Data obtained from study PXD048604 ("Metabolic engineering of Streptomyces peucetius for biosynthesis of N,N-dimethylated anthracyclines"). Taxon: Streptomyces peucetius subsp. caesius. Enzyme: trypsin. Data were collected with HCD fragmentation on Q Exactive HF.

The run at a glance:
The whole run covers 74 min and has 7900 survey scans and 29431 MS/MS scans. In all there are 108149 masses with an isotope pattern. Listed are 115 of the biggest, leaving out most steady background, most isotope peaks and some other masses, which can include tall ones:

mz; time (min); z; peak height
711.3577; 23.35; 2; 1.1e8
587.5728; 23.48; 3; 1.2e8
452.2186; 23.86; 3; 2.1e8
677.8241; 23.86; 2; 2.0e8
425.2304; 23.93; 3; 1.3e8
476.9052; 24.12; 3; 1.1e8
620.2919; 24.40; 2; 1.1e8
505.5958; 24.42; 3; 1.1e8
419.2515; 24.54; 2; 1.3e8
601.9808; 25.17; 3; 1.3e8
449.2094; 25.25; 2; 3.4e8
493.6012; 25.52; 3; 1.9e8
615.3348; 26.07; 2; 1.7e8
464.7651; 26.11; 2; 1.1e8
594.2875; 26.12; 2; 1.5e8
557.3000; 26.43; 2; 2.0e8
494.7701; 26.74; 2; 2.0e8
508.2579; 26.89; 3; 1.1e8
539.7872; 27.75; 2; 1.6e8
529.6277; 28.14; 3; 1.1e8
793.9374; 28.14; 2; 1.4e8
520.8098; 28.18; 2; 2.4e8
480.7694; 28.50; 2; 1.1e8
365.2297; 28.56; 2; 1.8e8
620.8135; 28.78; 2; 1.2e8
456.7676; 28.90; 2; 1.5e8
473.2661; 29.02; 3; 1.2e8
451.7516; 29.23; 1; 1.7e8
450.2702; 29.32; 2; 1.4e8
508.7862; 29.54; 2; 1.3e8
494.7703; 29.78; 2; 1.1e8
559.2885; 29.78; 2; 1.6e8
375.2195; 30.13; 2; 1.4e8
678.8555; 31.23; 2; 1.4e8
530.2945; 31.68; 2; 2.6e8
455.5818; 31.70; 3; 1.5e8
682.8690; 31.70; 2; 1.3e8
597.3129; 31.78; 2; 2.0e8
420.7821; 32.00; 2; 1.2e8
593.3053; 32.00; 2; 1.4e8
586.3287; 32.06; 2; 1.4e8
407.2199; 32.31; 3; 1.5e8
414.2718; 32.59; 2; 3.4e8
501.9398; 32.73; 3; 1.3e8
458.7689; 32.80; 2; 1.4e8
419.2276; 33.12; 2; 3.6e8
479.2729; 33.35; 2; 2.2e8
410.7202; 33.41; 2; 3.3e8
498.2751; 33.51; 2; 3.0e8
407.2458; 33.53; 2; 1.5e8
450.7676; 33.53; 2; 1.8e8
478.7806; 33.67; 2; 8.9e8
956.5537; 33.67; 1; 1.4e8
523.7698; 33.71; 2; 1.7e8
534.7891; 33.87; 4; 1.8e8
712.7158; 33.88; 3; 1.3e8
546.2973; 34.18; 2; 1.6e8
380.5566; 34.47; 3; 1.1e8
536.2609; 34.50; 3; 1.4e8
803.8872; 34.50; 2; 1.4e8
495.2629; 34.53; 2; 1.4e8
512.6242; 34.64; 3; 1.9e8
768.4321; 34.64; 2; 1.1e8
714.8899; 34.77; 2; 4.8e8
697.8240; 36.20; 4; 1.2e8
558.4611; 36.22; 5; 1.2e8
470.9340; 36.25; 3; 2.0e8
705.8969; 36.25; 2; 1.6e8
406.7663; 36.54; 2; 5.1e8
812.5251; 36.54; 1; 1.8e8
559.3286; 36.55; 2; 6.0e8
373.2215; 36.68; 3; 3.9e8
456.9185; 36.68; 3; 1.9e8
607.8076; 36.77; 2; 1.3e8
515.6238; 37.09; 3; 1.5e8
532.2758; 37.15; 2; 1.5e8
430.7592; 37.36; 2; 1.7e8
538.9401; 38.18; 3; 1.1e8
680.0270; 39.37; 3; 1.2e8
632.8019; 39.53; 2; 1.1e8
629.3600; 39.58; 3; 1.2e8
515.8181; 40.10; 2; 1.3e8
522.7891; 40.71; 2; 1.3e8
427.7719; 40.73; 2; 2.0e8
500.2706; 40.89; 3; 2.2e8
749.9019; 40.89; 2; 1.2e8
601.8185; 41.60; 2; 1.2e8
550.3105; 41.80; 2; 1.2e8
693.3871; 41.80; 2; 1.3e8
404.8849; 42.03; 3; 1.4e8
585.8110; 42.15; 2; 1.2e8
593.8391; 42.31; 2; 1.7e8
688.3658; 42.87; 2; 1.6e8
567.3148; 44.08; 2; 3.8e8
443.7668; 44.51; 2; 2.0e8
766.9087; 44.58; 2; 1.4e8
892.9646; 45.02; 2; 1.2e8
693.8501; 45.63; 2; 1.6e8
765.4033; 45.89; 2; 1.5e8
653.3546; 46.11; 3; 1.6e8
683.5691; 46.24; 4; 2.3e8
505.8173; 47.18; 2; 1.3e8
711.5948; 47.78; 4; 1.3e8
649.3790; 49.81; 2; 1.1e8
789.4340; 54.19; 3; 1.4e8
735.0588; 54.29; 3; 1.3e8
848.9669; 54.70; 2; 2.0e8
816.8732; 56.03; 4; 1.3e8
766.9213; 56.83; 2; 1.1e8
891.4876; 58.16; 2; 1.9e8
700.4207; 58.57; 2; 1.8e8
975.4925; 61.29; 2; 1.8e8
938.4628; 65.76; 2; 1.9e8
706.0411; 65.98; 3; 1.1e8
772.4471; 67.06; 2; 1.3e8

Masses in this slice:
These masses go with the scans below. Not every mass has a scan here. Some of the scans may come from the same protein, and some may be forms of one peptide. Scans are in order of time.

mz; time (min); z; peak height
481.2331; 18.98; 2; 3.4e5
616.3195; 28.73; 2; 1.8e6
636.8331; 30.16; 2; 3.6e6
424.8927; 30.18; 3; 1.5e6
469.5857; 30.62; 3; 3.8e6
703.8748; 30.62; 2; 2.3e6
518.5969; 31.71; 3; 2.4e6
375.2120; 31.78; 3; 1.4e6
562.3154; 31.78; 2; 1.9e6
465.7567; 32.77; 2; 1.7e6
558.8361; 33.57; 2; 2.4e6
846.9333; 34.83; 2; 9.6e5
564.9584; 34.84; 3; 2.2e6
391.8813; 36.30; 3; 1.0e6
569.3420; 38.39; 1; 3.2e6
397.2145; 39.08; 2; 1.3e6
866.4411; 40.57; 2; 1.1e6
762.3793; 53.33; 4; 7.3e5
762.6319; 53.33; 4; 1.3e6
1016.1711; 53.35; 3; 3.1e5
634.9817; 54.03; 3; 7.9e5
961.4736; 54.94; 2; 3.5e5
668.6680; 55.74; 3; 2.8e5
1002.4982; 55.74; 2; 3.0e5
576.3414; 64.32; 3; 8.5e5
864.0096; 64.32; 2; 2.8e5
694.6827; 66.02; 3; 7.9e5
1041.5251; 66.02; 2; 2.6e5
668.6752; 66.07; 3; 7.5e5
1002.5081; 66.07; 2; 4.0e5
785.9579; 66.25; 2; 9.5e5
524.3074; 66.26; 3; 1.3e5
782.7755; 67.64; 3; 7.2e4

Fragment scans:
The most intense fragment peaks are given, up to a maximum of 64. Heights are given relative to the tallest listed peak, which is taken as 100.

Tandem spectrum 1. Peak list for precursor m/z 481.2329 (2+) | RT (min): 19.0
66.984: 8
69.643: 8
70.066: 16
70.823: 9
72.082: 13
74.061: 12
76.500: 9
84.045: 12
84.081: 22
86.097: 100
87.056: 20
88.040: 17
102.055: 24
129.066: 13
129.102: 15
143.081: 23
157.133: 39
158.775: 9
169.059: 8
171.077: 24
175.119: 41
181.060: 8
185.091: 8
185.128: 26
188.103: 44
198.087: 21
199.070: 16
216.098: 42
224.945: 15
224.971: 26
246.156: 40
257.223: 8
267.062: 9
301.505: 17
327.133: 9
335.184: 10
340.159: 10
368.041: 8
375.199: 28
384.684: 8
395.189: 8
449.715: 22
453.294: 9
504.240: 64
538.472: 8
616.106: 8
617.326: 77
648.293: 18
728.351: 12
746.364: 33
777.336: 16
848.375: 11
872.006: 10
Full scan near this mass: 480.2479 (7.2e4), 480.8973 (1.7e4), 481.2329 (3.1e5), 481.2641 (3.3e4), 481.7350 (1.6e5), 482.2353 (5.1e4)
Fragment assignments: 175.119 y1, 246.156 y2, 375.199 y3, 504.240 y4, 617.326 y5, 746.364 y6, 216.098 b2, 728.351 y6-H2O, 198.087 b2-H2O, 199.070 b2-NH3, 327.133 b3-H2O, 87.056 a1, 188.103 a2, 74.061 imm(T), 84.045 imm(E-H2O), 86.097 imm(L/I), 102.055 imm(E)
Candidates: {"NTEIEEAR": "99%"}

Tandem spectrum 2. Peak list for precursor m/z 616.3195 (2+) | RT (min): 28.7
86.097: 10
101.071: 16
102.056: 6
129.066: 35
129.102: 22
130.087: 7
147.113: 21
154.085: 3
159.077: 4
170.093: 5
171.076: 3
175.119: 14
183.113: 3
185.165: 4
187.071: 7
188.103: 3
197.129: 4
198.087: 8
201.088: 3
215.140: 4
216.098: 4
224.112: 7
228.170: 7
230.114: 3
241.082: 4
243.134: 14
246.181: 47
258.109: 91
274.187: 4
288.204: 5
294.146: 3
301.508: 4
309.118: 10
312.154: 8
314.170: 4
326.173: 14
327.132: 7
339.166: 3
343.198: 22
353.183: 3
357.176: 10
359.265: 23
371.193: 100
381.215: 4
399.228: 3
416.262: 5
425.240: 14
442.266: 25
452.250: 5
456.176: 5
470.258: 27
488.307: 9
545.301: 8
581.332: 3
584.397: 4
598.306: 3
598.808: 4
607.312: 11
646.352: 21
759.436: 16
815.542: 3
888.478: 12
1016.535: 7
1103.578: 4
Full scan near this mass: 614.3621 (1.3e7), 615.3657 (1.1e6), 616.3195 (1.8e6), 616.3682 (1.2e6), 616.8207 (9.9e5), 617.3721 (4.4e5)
Fragment assignments: 175.119 y1, 288.204 y2, 416.262 y3, 545.301 y4, 646.352 y5, 759.436 y6, 888.478 y7, 1016.535 y8, 1103.578 y9, 216.098 b2, 198.087 b2-H2O, 327.132 b3-NH3, 456.176 b4-NH3, 101.071 a1, 188.103 a2, 607.312 prec-H2O 2+, 353.183 int. QEL-H2O, 371.193 int. QEL, 86.097 imm(L/I), 102.056 imm(E)
Candidates: {"QSQELTEQLR": "99%"}

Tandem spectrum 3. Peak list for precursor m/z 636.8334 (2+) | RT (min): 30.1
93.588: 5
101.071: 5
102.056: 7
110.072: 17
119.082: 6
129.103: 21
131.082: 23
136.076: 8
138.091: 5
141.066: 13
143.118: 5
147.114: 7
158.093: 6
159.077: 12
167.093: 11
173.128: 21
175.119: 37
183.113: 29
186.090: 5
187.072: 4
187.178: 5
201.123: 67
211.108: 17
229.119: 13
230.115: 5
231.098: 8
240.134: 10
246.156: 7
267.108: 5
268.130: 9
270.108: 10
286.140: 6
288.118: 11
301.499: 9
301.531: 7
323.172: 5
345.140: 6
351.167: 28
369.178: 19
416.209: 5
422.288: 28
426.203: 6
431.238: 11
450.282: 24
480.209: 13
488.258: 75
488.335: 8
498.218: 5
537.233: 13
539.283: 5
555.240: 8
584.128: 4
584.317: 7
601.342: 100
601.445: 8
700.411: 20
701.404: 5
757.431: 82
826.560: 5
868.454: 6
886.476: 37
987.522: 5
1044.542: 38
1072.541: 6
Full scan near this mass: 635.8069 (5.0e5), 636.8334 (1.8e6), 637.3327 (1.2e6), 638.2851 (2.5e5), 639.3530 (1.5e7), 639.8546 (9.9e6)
Fragment assignments: 175.119 y1, 246.156 y2, 431.238 y4, 488.258 y5, 601.342 y6, 700.411 y7, 757.431 y8, 886.476 y9, 987.522 y10, 1044.542 y11, 229.119 b2, 286.140 b3, 158.093 y1-NH3, 584.317 y6-NH3, 211.108 b2-H2O, 268.130 b3-H2O, 369.178 b4-H2O, 498.218 b5-H2O, 555.240 b6-H2O, 102.056 a1, 201.123 a2, 131.082 int. GT-CO, 141.066 int. GT-H2O, 159.077 int. GT, 187.072 int. EG, 231.098 int. TE, 270.108 int. GTE-H2O, 288.118 int. GTE, 345.140 int. GTEG, 101.071 imm(Q)
Candidates: {"EVGTEGVLGGQAR": "99%"}

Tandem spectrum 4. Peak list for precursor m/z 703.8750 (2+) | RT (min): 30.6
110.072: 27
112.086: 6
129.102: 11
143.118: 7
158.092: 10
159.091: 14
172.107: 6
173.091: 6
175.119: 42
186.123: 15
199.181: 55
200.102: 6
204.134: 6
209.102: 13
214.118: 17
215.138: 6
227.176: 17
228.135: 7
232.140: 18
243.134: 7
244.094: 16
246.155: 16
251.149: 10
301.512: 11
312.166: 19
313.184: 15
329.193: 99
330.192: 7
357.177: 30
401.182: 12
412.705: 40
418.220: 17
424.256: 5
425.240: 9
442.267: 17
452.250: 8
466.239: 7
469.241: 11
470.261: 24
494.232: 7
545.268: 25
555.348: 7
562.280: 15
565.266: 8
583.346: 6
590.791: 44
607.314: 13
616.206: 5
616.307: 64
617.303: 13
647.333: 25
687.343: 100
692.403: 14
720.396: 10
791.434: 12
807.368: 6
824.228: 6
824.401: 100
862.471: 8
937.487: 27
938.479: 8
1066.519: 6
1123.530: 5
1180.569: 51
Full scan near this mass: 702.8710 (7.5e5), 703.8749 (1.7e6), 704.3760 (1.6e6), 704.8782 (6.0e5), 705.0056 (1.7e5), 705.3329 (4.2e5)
Fragment assignments: 175.119 y1, 232.140 y2, 329.193 y3, 545.268 y5, 616.307 y6, 687.343 y7, 824.401 y8, 412.705 y8 2+, 937.487 y9, 469.241 y9 2+, 1066.519 y10, 562.280 y11 2+, 1180.569 y12, 590.791 y12 2+, 647.333 y13 2+, 227.176 b2, 470.261 b5, 583.346 b6, 720.396 b7, 791.434 b8, 862.471 b9, 158.092 y1-NH3, 312.166 y3-NH3, 807.368 y8-NH3, 452.250 b5-H2O, 199.181 a2, 442.267 a5, 555.348 a6, 209.102 int. HA, 215.138 int. EI-CO, 228.135 int. LGG, 243.134 int. EI, 244.094 int. GGE, 251.149 int. IH, 357.177 int. LGGE, 110.072 imm(H), 112.086 imm(R-NH3)
Candidates: {"LLGGEIHAASEPGR": "99%"}

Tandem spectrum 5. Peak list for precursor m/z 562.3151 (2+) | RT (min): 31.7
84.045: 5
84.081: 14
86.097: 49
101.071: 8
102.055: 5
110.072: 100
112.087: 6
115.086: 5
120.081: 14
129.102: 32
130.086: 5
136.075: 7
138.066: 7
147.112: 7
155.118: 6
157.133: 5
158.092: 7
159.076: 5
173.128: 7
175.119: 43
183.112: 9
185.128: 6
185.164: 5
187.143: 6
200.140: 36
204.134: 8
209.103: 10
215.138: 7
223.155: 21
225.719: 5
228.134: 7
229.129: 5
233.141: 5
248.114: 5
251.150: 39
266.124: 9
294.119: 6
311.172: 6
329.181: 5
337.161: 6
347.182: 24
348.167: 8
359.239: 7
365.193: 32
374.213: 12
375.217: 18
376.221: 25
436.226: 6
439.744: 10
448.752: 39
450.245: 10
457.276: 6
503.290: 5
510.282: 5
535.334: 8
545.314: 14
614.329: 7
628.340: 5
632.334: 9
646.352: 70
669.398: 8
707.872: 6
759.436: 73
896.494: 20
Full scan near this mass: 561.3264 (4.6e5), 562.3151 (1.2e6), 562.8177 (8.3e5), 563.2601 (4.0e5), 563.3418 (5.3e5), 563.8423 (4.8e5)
Fragment assignments: 175.119 y1, 359.239 y3, 646.352 y6, 759.436 y7, 896.494 y8, 448.752 y8 2+, 228.134 b2, 365.193 b3, 439.744 b8 2+, 158.092 y1-NH3, 229.129 y2-NH3, 628.340 y6-H2O, 347.182 b3-H2O, 348.167 b3-NH3, 200.140 a2, 157.133 int. IA-CO, 159.076 int. TG, 185.128 int. IA, 187.143 int. LT-CO, 215.138 int. LT, 223.155 int. LH-CO, 251.150 int. LH, 84.045 imm(E-H2O), 86.097 imm(L/I), 102.055 imm(E), 110.072 imm(H), 112.087 imm(R-NH3)
Candidates: {"NLHLTGEIAR": "50%", "NLHLTGELAR": "50%"}
The I/L forms fit the peaks equally well.

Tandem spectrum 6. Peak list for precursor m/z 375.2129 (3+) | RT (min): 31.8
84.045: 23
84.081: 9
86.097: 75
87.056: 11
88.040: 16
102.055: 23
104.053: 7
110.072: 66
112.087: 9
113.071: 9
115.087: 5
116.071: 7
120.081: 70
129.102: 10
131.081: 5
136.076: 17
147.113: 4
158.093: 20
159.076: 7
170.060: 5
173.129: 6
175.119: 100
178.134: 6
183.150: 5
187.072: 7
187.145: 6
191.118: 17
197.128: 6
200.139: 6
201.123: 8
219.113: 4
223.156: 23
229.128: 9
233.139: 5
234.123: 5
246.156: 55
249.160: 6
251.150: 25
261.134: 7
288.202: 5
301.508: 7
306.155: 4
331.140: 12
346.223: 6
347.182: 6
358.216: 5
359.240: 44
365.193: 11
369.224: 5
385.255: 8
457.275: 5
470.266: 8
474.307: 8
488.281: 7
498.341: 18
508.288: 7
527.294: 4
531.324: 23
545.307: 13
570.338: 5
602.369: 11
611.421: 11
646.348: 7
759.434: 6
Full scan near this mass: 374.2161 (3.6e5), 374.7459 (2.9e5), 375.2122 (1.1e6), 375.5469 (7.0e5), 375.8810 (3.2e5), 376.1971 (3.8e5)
Fragment assignments: 175.119 y1, 246.156 y2, 359.240 y3, 488.281 y4, 545.307 y5, 646.348 y6, 759.434 y7, 365.193 b3, 158.093 y1-NH3, 229.128 y2-NH3, 470.266 y4-H2O, 527.294 y5-H2O, 347.182 b3-H2O, 87.056 a1, 200.139 a2, 131.081 int. TG-CO, 159.076 int. TG, 187.072 int. GE, 223.156 int. LH-CO, 251.150 int. LH, 84.045 imm(E-H2O), 86.097 imm(L/I), 102.055 imm(E), 110.072 imm(H), 112.087 imm(R-NH3)
Candidates: {"NLHLTGEIAR": "50%", "NLHLTGELAR": "50%"}
The I/L forms fit the peaks equally well.

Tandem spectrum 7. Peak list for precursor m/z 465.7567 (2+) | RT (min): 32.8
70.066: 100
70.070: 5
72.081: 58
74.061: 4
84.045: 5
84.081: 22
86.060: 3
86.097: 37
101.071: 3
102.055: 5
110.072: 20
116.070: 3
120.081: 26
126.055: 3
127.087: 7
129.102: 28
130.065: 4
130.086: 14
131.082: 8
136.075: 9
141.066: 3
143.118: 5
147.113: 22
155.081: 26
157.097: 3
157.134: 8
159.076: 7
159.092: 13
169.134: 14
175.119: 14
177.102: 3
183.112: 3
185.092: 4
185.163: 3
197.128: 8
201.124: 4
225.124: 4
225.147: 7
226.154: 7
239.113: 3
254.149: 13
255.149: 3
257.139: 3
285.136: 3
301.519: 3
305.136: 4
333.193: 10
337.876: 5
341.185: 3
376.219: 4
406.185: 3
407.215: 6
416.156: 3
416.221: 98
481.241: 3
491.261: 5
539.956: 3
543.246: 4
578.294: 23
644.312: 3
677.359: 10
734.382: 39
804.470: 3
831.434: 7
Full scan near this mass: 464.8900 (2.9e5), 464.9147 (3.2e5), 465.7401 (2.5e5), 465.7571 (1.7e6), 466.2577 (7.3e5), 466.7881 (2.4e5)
Fragment assignments: 147.113 y1, 333.193 y2, 491.261 y4, 578.294 y5, 677.359 y6, 734.382 y7, 831.434 y8, 416.221 y8 2+, 197.128 b2, 254.149 b3, 129.102 y1-H2O, 130.086 y1-NH3, 407.215 y8-H2O 2+, 169.134 a2, 226.154 a3, 127.087 int. PG-CO, 131.082 int. GT-CO, 141.066 int. GT-H2O, 155.081 int. PG, 157.097 int. GV, 159.076 int. GT, 70.066 imm(P), 72.081 imm(V), 74.061 imm(T), 84.081 imm(K-NH3), 159.092 imm(W)
Candidates: {"VPGVSGTWK": "99%"}

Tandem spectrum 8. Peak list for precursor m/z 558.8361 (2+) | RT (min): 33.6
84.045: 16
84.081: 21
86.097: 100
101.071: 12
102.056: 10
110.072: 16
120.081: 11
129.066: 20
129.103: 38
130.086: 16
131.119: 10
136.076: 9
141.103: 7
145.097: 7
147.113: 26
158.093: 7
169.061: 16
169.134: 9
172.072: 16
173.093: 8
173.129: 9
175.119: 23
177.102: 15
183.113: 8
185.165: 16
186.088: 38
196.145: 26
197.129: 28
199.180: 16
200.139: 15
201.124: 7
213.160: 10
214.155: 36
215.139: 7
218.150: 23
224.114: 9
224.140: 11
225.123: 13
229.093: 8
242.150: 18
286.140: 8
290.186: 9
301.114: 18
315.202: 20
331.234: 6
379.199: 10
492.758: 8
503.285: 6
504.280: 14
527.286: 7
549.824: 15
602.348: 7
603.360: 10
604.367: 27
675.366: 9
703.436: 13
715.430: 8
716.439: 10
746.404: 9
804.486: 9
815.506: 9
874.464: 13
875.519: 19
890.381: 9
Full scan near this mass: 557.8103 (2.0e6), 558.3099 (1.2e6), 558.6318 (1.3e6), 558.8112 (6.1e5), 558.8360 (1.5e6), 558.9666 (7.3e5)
Fragment assignments: 147.113 y1, 218.150 y2, 331.234 y3, 604.367 y6, 703.436 y7, 804.486 y8, 875.519 y9, 242.150 b2, 129.103 y1-H2O, 130.086 y1-NH3, 200.139 y2-H2O, 201.124 y2-NH3, 224.140 b2-H2O, 225.123 b2-NH3, 101.071 a1, 214.155 a2, 84.045 imm(Q-NH3), 84.081 imm(K-NH3), 86.097 imm(L/I)
Candidates: {"QIATVTTAIAK": "99%"}

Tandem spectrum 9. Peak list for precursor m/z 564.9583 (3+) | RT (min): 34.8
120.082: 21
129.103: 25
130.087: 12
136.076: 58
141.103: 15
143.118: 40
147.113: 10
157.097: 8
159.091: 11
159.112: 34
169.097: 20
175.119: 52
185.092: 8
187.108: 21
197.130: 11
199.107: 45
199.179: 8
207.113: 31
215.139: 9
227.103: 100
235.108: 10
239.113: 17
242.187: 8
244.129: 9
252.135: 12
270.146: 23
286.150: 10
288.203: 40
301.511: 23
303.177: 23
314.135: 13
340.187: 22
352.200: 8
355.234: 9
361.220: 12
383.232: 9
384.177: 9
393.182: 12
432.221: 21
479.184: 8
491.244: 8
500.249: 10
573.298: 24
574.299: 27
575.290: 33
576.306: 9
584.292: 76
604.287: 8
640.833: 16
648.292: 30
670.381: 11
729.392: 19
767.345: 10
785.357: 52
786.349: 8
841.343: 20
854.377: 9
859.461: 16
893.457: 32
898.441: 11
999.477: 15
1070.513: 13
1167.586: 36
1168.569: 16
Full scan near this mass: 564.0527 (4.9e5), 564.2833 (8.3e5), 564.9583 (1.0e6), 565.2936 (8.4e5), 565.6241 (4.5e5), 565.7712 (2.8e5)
Fragment assignments: 175.119 y1, 303.177 y2, 432.221 y3, 648.292 y5, 785.357 y6, 393.182 y6 2+, 898.441 y7, 999.477 y8, 500.249 y8 2+, 1070.513 y9, 1167.586 y10, 584.292 y10 2+, 640.833 y11 2+, 187.108 b2, 286.150 y2-NH3, 767.345 y6-H2O, 384.177 y6-H2O 2+, 491.244 y8-H2O 2+, 575.290 y10-H2O 2+, 169.097 b2-H2O, 159.112 a2, 252.135 int. PAT-H2O, 270.146 int. PAT, 314.135 int. SPE, 340.187 int. PEL, 352.200 int. TLH, 383.232 int. LPAT
Candidates: {"VSPELPATLHTDEQR": "99%"}

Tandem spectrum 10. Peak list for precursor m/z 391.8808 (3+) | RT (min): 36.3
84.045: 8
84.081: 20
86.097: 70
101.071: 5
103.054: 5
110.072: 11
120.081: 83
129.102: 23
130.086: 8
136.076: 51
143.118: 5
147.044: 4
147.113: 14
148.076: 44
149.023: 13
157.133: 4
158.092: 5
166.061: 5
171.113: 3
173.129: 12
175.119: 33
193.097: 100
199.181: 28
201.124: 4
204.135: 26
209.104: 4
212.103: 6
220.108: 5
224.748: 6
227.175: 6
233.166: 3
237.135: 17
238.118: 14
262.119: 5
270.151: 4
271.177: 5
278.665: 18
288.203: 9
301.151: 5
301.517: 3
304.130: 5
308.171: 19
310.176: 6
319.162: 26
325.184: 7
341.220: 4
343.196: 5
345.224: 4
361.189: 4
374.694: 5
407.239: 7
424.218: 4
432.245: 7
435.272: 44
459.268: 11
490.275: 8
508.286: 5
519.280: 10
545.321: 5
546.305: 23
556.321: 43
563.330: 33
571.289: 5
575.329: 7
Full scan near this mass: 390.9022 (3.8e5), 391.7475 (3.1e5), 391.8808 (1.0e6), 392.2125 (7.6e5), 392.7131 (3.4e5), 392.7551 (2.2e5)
Fragment assignments: 147.113 y1, 204.135 y2, 319.162 y3, 432.245 y4, 519.280 y5, 237.135 b2, 308.171 b3, 407.239 b4, 508.286 b5, 129.102 y1-H2O, 130.086 y1-NH3, 301.151 y3-H2O, 490.275 b5-H2O, 84.081 imm(K-NH3), 86.097 imm(L/I), 110.072 imm(H), 120.081 imm(F)
Candidates: {"VHAVTFSLN(deam)GK": "99%"}

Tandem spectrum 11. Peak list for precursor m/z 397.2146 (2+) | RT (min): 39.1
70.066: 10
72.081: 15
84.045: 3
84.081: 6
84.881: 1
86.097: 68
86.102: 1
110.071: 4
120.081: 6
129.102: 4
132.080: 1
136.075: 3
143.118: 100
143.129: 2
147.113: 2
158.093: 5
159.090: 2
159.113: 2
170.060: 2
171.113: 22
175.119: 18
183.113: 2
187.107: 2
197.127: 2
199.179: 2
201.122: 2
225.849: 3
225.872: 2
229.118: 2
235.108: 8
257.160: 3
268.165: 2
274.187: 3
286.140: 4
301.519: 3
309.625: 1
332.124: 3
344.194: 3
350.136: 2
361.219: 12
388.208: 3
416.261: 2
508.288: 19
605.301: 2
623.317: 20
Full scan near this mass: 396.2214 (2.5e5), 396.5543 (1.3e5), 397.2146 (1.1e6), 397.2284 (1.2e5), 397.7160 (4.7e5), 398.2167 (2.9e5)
Fragment assignments: 175.119 y1, 274.187 y2, 361.219 y3, 508.288 y4, 623.317 y5, 171.113 b2, 286.140 b3, 158.093 y1-NH3, 257.160 y2-NH3, 344.194 y3-NH3, 605.301 y5-H2O, 143.118 a2, 388.208 prec-H2O 2+, 159.113 int. SV-CO, 187.107 int. SV, 201.122 int. LD-CO, 229.118 int. LD, 235.108 int. FS, 332.124 int. DFS-H2O, 350.136 int. DFS, 72.081 imm(V), 86.097 imm(L/I), 120.081 imm(F)
Candidates: {"GLDFSVR": "99%"}

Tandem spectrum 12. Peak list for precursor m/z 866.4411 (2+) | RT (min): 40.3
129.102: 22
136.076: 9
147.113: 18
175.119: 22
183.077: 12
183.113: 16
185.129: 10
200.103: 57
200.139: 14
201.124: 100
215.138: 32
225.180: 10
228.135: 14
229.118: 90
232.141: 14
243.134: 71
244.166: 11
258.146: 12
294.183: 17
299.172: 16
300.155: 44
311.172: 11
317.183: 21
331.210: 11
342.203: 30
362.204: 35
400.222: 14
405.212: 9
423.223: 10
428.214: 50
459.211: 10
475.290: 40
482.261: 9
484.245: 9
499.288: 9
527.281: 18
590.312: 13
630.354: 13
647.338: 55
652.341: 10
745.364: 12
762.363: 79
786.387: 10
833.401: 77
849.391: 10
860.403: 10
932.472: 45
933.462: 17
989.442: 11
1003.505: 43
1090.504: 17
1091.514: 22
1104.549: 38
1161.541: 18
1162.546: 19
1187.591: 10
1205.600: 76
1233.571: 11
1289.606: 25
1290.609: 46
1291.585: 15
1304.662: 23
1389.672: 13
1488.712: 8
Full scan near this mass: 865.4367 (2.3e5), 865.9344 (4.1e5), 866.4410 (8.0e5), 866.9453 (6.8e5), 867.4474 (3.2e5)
Fragment assignments: 147.113 y1, 362.204 y3, 475.290 y4, 590.312 y5, 647.338 y6, 762.363 y7, 833.401 y8, 932.472 y9, 1003.505 y10, 1104.549 y11, 1205.600 y12, 1304.662 y13, 229.118 b2, 300.155 b3, 428.214 b4, 527.281 b5, 129.102 y1-H2O, 258.146 y2-NH3, 1187.591 y12-H2O, 201.124 a2, 400.222 a4, 499.288 a5, 185.129 int. IA, 200.103 int. AQ, 200.139 int. QV-CO, 228.135 int. QV, 299.172 int. AQV
Candidates: {"DIAQVTTAVAN(deam)GDLSQK": "99%"}

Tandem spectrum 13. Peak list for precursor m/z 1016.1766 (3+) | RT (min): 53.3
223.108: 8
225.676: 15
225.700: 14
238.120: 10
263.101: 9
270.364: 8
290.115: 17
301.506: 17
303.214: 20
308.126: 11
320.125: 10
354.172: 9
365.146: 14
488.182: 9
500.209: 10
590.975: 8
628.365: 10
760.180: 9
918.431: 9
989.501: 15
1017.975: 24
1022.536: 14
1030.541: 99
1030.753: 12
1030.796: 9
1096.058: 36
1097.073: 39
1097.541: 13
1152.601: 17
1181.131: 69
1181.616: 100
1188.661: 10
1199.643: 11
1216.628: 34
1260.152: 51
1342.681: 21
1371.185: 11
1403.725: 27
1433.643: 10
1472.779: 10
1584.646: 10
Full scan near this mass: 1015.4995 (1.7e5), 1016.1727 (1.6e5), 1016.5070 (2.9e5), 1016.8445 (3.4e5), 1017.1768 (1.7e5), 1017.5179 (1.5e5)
Fragment assignments: 303.214 y2, 1188.661 y11, 1030.541 y19 2+, 1096.058 y20 2+, 1152.601 y21 2+, 1181.131 y22 2+, 1216.628 y23 2+, 1260.152 y24 2+, 308.126 b3, 365.146 b4, 290.115 b3-H2O
Candidates: {"GSYGYSAGLMPTSFRPGETLIGTAAEEKR": "90%"}

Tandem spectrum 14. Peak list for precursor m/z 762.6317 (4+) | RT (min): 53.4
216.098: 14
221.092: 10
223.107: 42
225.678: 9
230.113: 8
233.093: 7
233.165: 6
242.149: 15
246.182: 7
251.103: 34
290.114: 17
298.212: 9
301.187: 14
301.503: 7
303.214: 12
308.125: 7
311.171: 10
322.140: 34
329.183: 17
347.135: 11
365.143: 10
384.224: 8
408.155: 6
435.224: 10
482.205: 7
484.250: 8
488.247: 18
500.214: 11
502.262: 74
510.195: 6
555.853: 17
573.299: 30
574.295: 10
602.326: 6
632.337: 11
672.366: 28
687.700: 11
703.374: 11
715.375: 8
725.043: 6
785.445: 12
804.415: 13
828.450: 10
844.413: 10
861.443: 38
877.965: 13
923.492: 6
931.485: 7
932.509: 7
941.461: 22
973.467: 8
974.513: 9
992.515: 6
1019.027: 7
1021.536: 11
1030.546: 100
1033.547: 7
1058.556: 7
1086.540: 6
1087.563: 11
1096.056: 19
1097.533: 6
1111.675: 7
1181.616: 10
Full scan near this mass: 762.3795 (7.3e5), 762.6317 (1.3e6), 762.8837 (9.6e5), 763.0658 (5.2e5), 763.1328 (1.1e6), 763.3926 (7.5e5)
Fragment assignments: 303.214 y2, 632.337 y5, 703.374 y6, 804.415 y7, 861.443 y8, 974.513 y9, 931.485 y17 2+, 1030.546 y19 2+, 1096.056 y20 2+, 308.125 b3, 365.143 b4, 844.413 y8-NH3, 1021.536 y19-H2O 2+, 1087.563 y20-NH3 2+, 290.114 b3-H2O, 347.135 b4-H2O, 510.195 b5-H2O, 216.098 int. SAG, 230.113 int. GTA, 242.149 int. AGL, 322.140 int. YSA, 329.183 int. SAGL
Candidates: {"GSYGYSAGLMPTSFRPGETLIGTAAEEKR selected as M+1": "90%"}

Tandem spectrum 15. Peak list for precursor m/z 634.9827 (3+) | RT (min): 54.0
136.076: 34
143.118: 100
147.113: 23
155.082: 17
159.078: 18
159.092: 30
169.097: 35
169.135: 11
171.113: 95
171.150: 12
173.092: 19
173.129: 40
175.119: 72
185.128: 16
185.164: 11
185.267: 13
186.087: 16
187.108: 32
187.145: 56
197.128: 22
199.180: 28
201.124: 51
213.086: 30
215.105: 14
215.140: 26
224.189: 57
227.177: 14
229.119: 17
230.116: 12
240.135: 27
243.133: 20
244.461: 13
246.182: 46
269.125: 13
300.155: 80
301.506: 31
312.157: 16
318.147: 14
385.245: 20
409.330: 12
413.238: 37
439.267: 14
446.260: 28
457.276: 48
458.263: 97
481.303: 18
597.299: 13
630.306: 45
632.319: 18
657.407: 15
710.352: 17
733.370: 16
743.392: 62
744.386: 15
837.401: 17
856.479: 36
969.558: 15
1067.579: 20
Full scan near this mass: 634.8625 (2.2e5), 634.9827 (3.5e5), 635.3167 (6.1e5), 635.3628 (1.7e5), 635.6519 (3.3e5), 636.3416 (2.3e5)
Fragment assignments: none made
Candidates: unassigned

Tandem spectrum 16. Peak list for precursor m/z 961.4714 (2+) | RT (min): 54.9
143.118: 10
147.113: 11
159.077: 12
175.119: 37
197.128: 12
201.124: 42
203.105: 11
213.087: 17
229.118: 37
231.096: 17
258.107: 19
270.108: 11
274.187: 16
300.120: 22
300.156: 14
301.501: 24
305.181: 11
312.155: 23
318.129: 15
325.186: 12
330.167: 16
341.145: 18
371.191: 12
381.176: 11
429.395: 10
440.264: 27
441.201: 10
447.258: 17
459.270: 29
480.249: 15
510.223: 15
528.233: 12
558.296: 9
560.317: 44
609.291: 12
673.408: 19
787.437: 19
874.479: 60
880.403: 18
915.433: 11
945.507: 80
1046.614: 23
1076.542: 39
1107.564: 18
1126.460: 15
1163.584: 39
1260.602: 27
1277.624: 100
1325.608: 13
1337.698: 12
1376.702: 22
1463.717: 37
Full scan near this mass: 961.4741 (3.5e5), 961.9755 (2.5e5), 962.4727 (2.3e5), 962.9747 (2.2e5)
Fragment assignments: 175.119 y1, 274.187 y2, 459.270 y4, 560.317 y5, 673.408 y6, 787.437 y7, 874.479 y8, 945.507 y9, 1076.542 y10, 1163.584 y11, 1277.624 y12, 1376.702 y13, 1463.717 y14, 229.118 b2, 330.167 b3, 1260.602 y12-NH3, 312.155 b3-H2O, 441.201 b4-H2O, 528.233 b5-H2O, 201.124 a2, 159.077 int. AS, 203.105 int. TE-CO, 213.087 int. TE-H2O, 231.096 int. TE, 300.120 int. TES-H2O, 318.129 int. TES
Candidates: {"DLTESVNSMASNLTGQVR": "99%"}

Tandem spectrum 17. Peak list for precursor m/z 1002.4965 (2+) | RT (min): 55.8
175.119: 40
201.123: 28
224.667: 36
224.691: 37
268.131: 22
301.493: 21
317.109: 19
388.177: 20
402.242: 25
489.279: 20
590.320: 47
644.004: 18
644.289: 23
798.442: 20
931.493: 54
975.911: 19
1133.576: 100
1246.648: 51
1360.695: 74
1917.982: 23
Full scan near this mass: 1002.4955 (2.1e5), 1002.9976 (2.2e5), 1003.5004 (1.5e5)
Fragment assignments: 175.119 y1, 402.242 y3, 489.279 y4, 590.320 y5, 931.493 y8, 1133.576 y10, 1246.648 y11, 1360.695 y12, 644.289 b6, 201.123 a2, 317.109 int. SDN
Candidates: {"DLSDNVNLMANNLTSQVR": "90%"}

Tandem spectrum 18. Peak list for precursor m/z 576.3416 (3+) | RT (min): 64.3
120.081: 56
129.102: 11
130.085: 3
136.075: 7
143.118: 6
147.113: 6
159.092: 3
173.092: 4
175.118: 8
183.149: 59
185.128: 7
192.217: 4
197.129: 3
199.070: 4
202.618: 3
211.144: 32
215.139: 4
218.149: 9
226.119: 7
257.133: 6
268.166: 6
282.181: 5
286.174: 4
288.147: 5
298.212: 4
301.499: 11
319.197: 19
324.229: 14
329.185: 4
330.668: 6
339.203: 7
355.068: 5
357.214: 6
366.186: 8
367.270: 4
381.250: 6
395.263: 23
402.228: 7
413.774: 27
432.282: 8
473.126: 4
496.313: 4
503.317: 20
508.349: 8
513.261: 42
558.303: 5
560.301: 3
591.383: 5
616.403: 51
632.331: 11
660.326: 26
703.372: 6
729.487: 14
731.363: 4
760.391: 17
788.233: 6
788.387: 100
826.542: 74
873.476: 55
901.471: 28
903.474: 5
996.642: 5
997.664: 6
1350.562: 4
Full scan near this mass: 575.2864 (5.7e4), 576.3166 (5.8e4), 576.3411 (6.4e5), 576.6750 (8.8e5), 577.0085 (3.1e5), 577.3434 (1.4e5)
Fragment assignments: 147.113 y1, 218.149 y2, 319.197 y3, 432.282 y4, 503.317 y5, 616.403 y6, 729.487 y7, 826.542 y8, 413.774 y8 2+, 996.642 y10, 288.147 b2, 513.261 b4, 257.133 b4 2+, 660.326 b5, 330.668 b5 2+, 731.363 b6, 366.186 b6 2+, 788.387 b7, 901.471 b8, 129.102 y1-H2O, 130.085 y1-NH3, 632.331 a5, 703.372 a6, 760.391 a7, 873.476 a8, 173.092 int. TA, 183.149 int. LP-CO, 185.128 int. IA, 197.129 int. LT-H2O, 211.144 int. LP, 215.139 int. LT, 226.119 int. PQ, 268.166 int. GLP, 286.174 int. ALT, 298.212 int. IIA, 324.229 int. LPI, 339.203 int. AGLP, 357.214 int. ALTA, 381.250 int. GLPI, 395.263 int. PIIA, 508.349 int. PIIAL, 120.081 imm(F)
Candidates: {"RMPQFAGLPIIALTAK": "99%"}

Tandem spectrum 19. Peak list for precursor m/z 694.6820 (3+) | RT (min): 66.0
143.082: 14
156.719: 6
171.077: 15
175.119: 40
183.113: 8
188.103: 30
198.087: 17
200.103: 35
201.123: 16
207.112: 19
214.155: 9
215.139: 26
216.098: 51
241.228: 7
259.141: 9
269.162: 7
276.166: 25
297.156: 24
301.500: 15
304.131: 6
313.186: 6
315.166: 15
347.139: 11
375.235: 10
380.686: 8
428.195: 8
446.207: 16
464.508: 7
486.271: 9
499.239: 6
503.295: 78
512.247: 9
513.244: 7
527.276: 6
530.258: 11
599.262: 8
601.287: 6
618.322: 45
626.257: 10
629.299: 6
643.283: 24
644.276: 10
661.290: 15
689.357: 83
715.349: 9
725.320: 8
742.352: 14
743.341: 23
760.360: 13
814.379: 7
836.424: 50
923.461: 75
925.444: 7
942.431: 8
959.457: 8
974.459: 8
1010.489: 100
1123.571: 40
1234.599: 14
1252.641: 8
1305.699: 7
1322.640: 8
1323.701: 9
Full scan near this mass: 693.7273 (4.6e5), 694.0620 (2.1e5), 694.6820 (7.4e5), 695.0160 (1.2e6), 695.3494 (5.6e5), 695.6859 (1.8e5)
Fragment assignments: 175.119 y1, 276.166 y2, 375.235 y3, 503.295 y4, 618.322 y5, 689.357 y6, 836.424 y7, 923.461 y8, 1010.489 y9, 1123.571 y10, 216.098 b2, 315.166 b3, 530.258 b5, 661.290 b6, 760.360 b7, 959.457 b9, 259.141 y2-NH3, 486.271 y4-NH3, 601.287 y5-NH3, 1234.599 y11-NH3, 925.444 y17-NH3 2+, 198.087 b2-H2O, 297.156 b3-H2O, 512.247 b5-H2O, 643.283 b6-H2O, 644.276 b6-NH3, 742.352 b7-H2O, 743.341 b7-NH3, 814.379 b8-NH3, 942.431 b9-NH3, 188.103 a2, 183.113 int. TV-H2O, 200.103 int. AQ, 201.123 int. TV, 313.186 int. AQL, 347.139 int. NTM, 446.207 int. VNTM
Candidates: {"NTVNTMVAQLSSFADQVTR": "99%"}

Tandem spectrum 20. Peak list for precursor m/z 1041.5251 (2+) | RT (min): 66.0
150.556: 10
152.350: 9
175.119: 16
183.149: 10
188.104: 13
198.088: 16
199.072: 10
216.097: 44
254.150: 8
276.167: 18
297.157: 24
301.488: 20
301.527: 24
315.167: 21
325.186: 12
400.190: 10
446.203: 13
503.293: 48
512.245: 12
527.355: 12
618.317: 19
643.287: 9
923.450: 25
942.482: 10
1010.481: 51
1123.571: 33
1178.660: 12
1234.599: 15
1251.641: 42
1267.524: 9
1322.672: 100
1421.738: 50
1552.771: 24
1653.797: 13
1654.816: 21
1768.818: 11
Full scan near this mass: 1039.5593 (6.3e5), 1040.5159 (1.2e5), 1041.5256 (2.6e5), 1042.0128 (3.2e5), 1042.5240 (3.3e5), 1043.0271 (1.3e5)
Same neutral mass as scan 19, in a different charge state and at about the same time. Recurring here: scan 19's b3, y1, y2, y4, y5, y8, y9 and y10.
Fragment assignments: 175.119 y1, 276.167 y2, 503.293 y4, 618.317 y5, 923.450 y8, 1010.481 y9, 1123.571 y10, 1251.641 y11, 1322.672 y12, 1421.738 y13, 1552.771 y14, 1653.797 y15, 216.097 b2, 315.167 b3, 1234.599 y11-NH3, 198.088 b2-H2O, 199.072 b2-NH3, 297.157 b3-H2O, 512.245 b5-H2O, 643.287 b6-H2O, 188.104 a2, 446.203 int. VNTM
Candidates: {"NTVNTMVAQLSSFADQVTR": "99%"}

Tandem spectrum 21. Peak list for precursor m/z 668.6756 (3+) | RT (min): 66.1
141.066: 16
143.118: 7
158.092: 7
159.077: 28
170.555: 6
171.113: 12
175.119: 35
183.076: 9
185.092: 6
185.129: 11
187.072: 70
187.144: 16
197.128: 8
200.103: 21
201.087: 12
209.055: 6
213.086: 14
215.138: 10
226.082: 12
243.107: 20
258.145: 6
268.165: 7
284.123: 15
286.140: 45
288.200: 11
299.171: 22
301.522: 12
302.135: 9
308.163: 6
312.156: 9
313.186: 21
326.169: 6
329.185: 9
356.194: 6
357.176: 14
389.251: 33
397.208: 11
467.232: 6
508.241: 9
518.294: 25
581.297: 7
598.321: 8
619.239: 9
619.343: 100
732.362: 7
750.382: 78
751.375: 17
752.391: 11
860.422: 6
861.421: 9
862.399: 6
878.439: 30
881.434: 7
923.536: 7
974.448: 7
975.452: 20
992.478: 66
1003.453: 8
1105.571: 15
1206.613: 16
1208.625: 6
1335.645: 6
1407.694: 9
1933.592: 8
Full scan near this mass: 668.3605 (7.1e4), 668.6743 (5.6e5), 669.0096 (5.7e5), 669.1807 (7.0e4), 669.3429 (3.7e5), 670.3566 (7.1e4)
Fragment assignments: 175.119 y1, 288.200 y2, 389.251 y3, 518.294 y4, 619.343 y5, 750.382 y6, 878.439 y7, 992.478 y8, 1105.571 y9, 1206.613 y10, 1335.645 y11, 187.072 b2, 286.140 b3, 357.176 b4, 598.321 b6, 158.092 y1-NH3, 860.422 y7-H2O, 861.421 y7-NH3, 975.452 y8-NH3, 581.297 b6-NH3, 881.434 b9-H2O, 159.077 a2, 258.145 a3, 329.185 a4, 143.118 int. VA-CO, 171.113 int. VA, 183.076 int. AE-H2O, 185.129 int. LA, 187.144 int. TI-CO, 197.128 int. TI-H2O, 200.103 int. AQ, 201.087 int. AE, 215.138 int. TI, 243.107 int. NQ, 284.123 int. AET-H2O, 299.171 int. VAQ, 302.135 int. AET, 313.186 int. AQL, 356.194 int. INQ
Candidates: {"GEVAQLAETINQMTETLR": "99%"}

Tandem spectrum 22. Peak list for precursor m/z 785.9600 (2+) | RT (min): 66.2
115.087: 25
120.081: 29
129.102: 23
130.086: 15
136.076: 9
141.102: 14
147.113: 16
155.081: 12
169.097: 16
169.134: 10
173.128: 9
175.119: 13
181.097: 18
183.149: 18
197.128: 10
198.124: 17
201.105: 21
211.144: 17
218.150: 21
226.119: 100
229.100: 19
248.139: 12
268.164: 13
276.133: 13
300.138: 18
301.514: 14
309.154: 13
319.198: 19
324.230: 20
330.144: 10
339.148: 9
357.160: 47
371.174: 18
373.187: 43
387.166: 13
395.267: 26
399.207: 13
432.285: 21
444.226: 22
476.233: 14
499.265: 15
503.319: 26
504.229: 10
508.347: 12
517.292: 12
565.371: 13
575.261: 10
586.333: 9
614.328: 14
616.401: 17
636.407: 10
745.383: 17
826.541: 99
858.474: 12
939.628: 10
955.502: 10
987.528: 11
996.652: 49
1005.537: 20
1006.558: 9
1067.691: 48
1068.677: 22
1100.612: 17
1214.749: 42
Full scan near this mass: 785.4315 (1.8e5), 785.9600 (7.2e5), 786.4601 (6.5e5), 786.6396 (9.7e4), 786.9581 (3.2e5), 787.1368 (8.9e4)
Relative to scan 18, the neutral mass is about 156.10 Da lighter. Shared peaks include that scan's y1, y2, y3, y4, y5, y6, y8 and y10. Moved by the same mass: scan 18's b4 to 357.160 (b3 here), b5 to 504.229 (b4 here), b6 to 575.261 (b5 here), b8 to 745.383 (b7 here).
Fragment assignments: 147.113 y1, 218.150 y2, 319.198 y3, 432.285 y4, 503.319 y5, 616.401 y6, 826.541 y8, 939.628 y9, 996.652 y10, 1067.691 y11, 1214.749 y12, 229.100 b2, 357.160 b3, 504.229 b4, 575.261 b5, 745.383 b7, 955.502 b9, 129.102 y1-H2O, 130.086 y1-NH3, 339.148 b3-H2O, 201.105 a2, 476.233 a4, 183.149 int. LP-CO, 198.124 int. PQ-CO, 211.144 int. LP, 226.119 int. PQ, 248.139 int. QF-CO, 268.164 int. GLP, 276.133 int. QF, 324.230 int. LPI, 373.187 int. PQF, 395.267 int. PIIA, 444.226 int. PQFA, 508.347 int. PIIAL, 614.328 int. PQFAGL, 120.081 imm(F)
Candidates: {"MPQFAGLPIIALTAK": "99%"}

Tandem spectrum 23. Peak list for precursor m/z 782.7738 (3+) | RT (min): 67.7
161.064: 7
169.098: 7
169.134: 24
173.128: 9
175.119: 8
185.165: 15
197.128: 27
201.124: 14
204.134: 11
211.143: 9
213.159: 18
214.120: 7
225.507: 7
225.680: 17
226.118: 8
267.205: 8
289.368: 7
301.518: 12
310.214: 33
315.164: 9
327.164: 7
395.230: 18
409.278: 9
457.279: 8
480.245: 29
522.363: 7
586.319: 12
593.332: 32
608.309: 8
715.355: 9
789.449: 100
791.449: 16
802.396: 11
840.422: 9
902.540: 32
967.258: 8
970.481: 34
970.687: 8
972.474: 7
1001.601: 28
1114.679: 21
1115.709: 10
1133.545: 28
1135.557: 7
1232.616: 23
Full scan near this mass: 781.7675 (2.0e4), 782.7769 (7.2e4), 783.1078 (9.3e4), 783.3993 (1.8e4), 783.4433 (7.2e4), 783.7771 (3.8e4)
Fragment assignments: 204.134 y2, 480.245 y4, 593.332 y5, 789.449 y7, 395.230 y7 2+, 902.540 y8, 1001.601 y9, 1114.679 y10, 201.124 b2, 715.355 b8, 802.396 b9, 970.481 b11, 1133.545 b12, 1232.616 b13, 315.164 y3-H2O, 327.164 b4-H2O, 173.128 a2, 169.098 int. PA, 169.134 int. PV-CO, 185.165 int. VI-CO, 197.128 int. PV, 211.143 int. LP, 213.159 int. VI, 310.214 int. VLP, 409.278 int. VLPV, 457.279 int. PVLF, 586.319 int. PVLFE
Candidates: {"ISSGLGEASPAYVIVLPVLFEGK": "99%"}

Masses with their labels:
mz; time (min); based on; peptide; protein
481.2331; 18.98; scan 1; NTEIEEAR; histidine kinase (A0ABY6IFS0)
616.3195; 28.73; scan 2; QSQELTEQLR; histidine kinase (A0ABY6IFS0)
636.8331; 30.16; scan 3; EVGTEGVLGGQAR; histidine kinase (A0ABY6IFS0)
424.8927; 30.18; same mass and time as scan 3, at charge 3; EVGTEGVLGGQAR; histidine kinase (A0ABY6IFS0)
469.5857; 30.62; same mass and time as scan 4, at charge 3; LLGGEIHAASEPGR; histidine kinase (A0ABY6IFS0)
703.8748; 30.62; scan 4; LLGGEIHAASEPGR; histidine kinase (A0ABY6IFS0)
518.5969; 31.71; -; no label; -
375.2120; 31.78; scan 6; NLHLTGEIAR (I or L uncertain); histidine kinase (A0ABY6IFS0)
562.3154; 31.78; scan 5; NLHLTGEIAR (I or L uncertain); histidine kinase (A0ABY6IFS0)
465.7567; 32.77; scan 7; VPGVSGTWK; histidine kinase (A0ABY6IFS0)
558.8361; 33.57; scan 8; QIATVTTAIAK; histidine kinase (A0ABY6IFS0)
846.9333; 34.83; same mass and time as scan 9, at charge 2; VSPELPATLHTDEQR; histidine kinase (A0ABY6IFS0)
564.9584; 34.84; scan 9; VSPELPATLHTDEQR; histidine kinase (A0ABY6IFS0)
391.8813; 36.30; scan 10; VHAVTFSLN(deam)GK; -
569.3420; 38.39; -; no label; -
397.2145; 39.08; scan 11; GLDFSVR; histidine kinase (A0ABY6IFS0)
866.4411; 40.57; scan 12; DIAQVTTAVAN(deam)GDLSQK; histidine kinase (A0ABY6IFS0)
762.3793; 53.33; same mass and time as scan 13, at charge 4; GSYGYSAGLMPTSFRPGETLIGTAAEEKR; histidine kinase (A0ABY6IFS0)
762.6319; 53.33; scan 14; GSYGYSAGLMPTSFRPGETLIGTAAEEKR selected as M+1; histidine kinase (A0ABY6IFS0)
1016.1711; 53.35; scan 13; GSYGYSAGLMPTSFRPGETLIGTAAEEKR; histidine kinase (A0ABY6IFS0)
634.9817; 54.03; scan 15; no label; -
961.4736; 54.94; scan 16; DLTESVNSMASNLTGQVR; histidine kinase (A0ABY6IFS0)
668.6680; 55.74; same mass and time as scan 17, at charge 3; DLSDNVNLMANNLTSQVR; histidine kinase (A0ABY6IFS0)
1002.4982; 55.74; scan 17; DLSDNVNLMANNLTSQVR; histidine kinase (A0ABY6IFS0)
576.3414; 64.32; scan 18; RMPQFAGLPIIALTAK; histidine kinase (A0ABY6IFS0)
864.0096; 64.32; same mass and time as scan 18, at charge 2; RMPQFAGLPIIALTAK; histidine kinase (A0ABY6IFS0)
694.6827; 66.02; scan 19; NTVNTMVAQLSSFADQVTR; histidine kinase (A0ABY6IFS0)
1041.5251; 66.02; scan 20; NTVNTMVAQLSSFADQVTR; histidine kinase (A0ABY6IFS0)
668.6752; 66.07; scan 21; GEVAQLAETINQMTETLR; histidine kinase (A0ABY6IFS0)
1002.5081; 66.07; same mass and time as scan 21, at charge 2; GEVAQLAETINQMTETLR; histidine kinase (A0ABY6IFS0)
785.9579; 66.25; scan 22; MPQFAGLPIIALTAK; histidine kinase (A0ABY6IFS0)
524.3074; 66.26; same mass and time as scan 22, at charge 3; MPQFAGLPIIALTAK; histidine kinase (A0ABY6IFS0)
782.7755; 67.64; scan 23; ISSGLGEASPAYVIVLPVLFEGK; histidine kinase (A0ABY6IFS0)

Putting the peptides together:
- Scans 1, 2, 3, 4, 5, 6, 7, 8, 9, 11, 12, 13, 14, 16, 17, 18, 19, 20, 21, 22 and 23: 18 peptides of histidine kinase (OGH68_27195, A0ABY6IFS0). These scans cover residues 73-82, 347-364, 416-432, 538-556, 836-848, 858-875, 941-978, 1173-1201, 1214-1236, 1283-1292, 1330-1337, 1451-1472, 1576-1589 and 1767-1782 of its 1820 residues.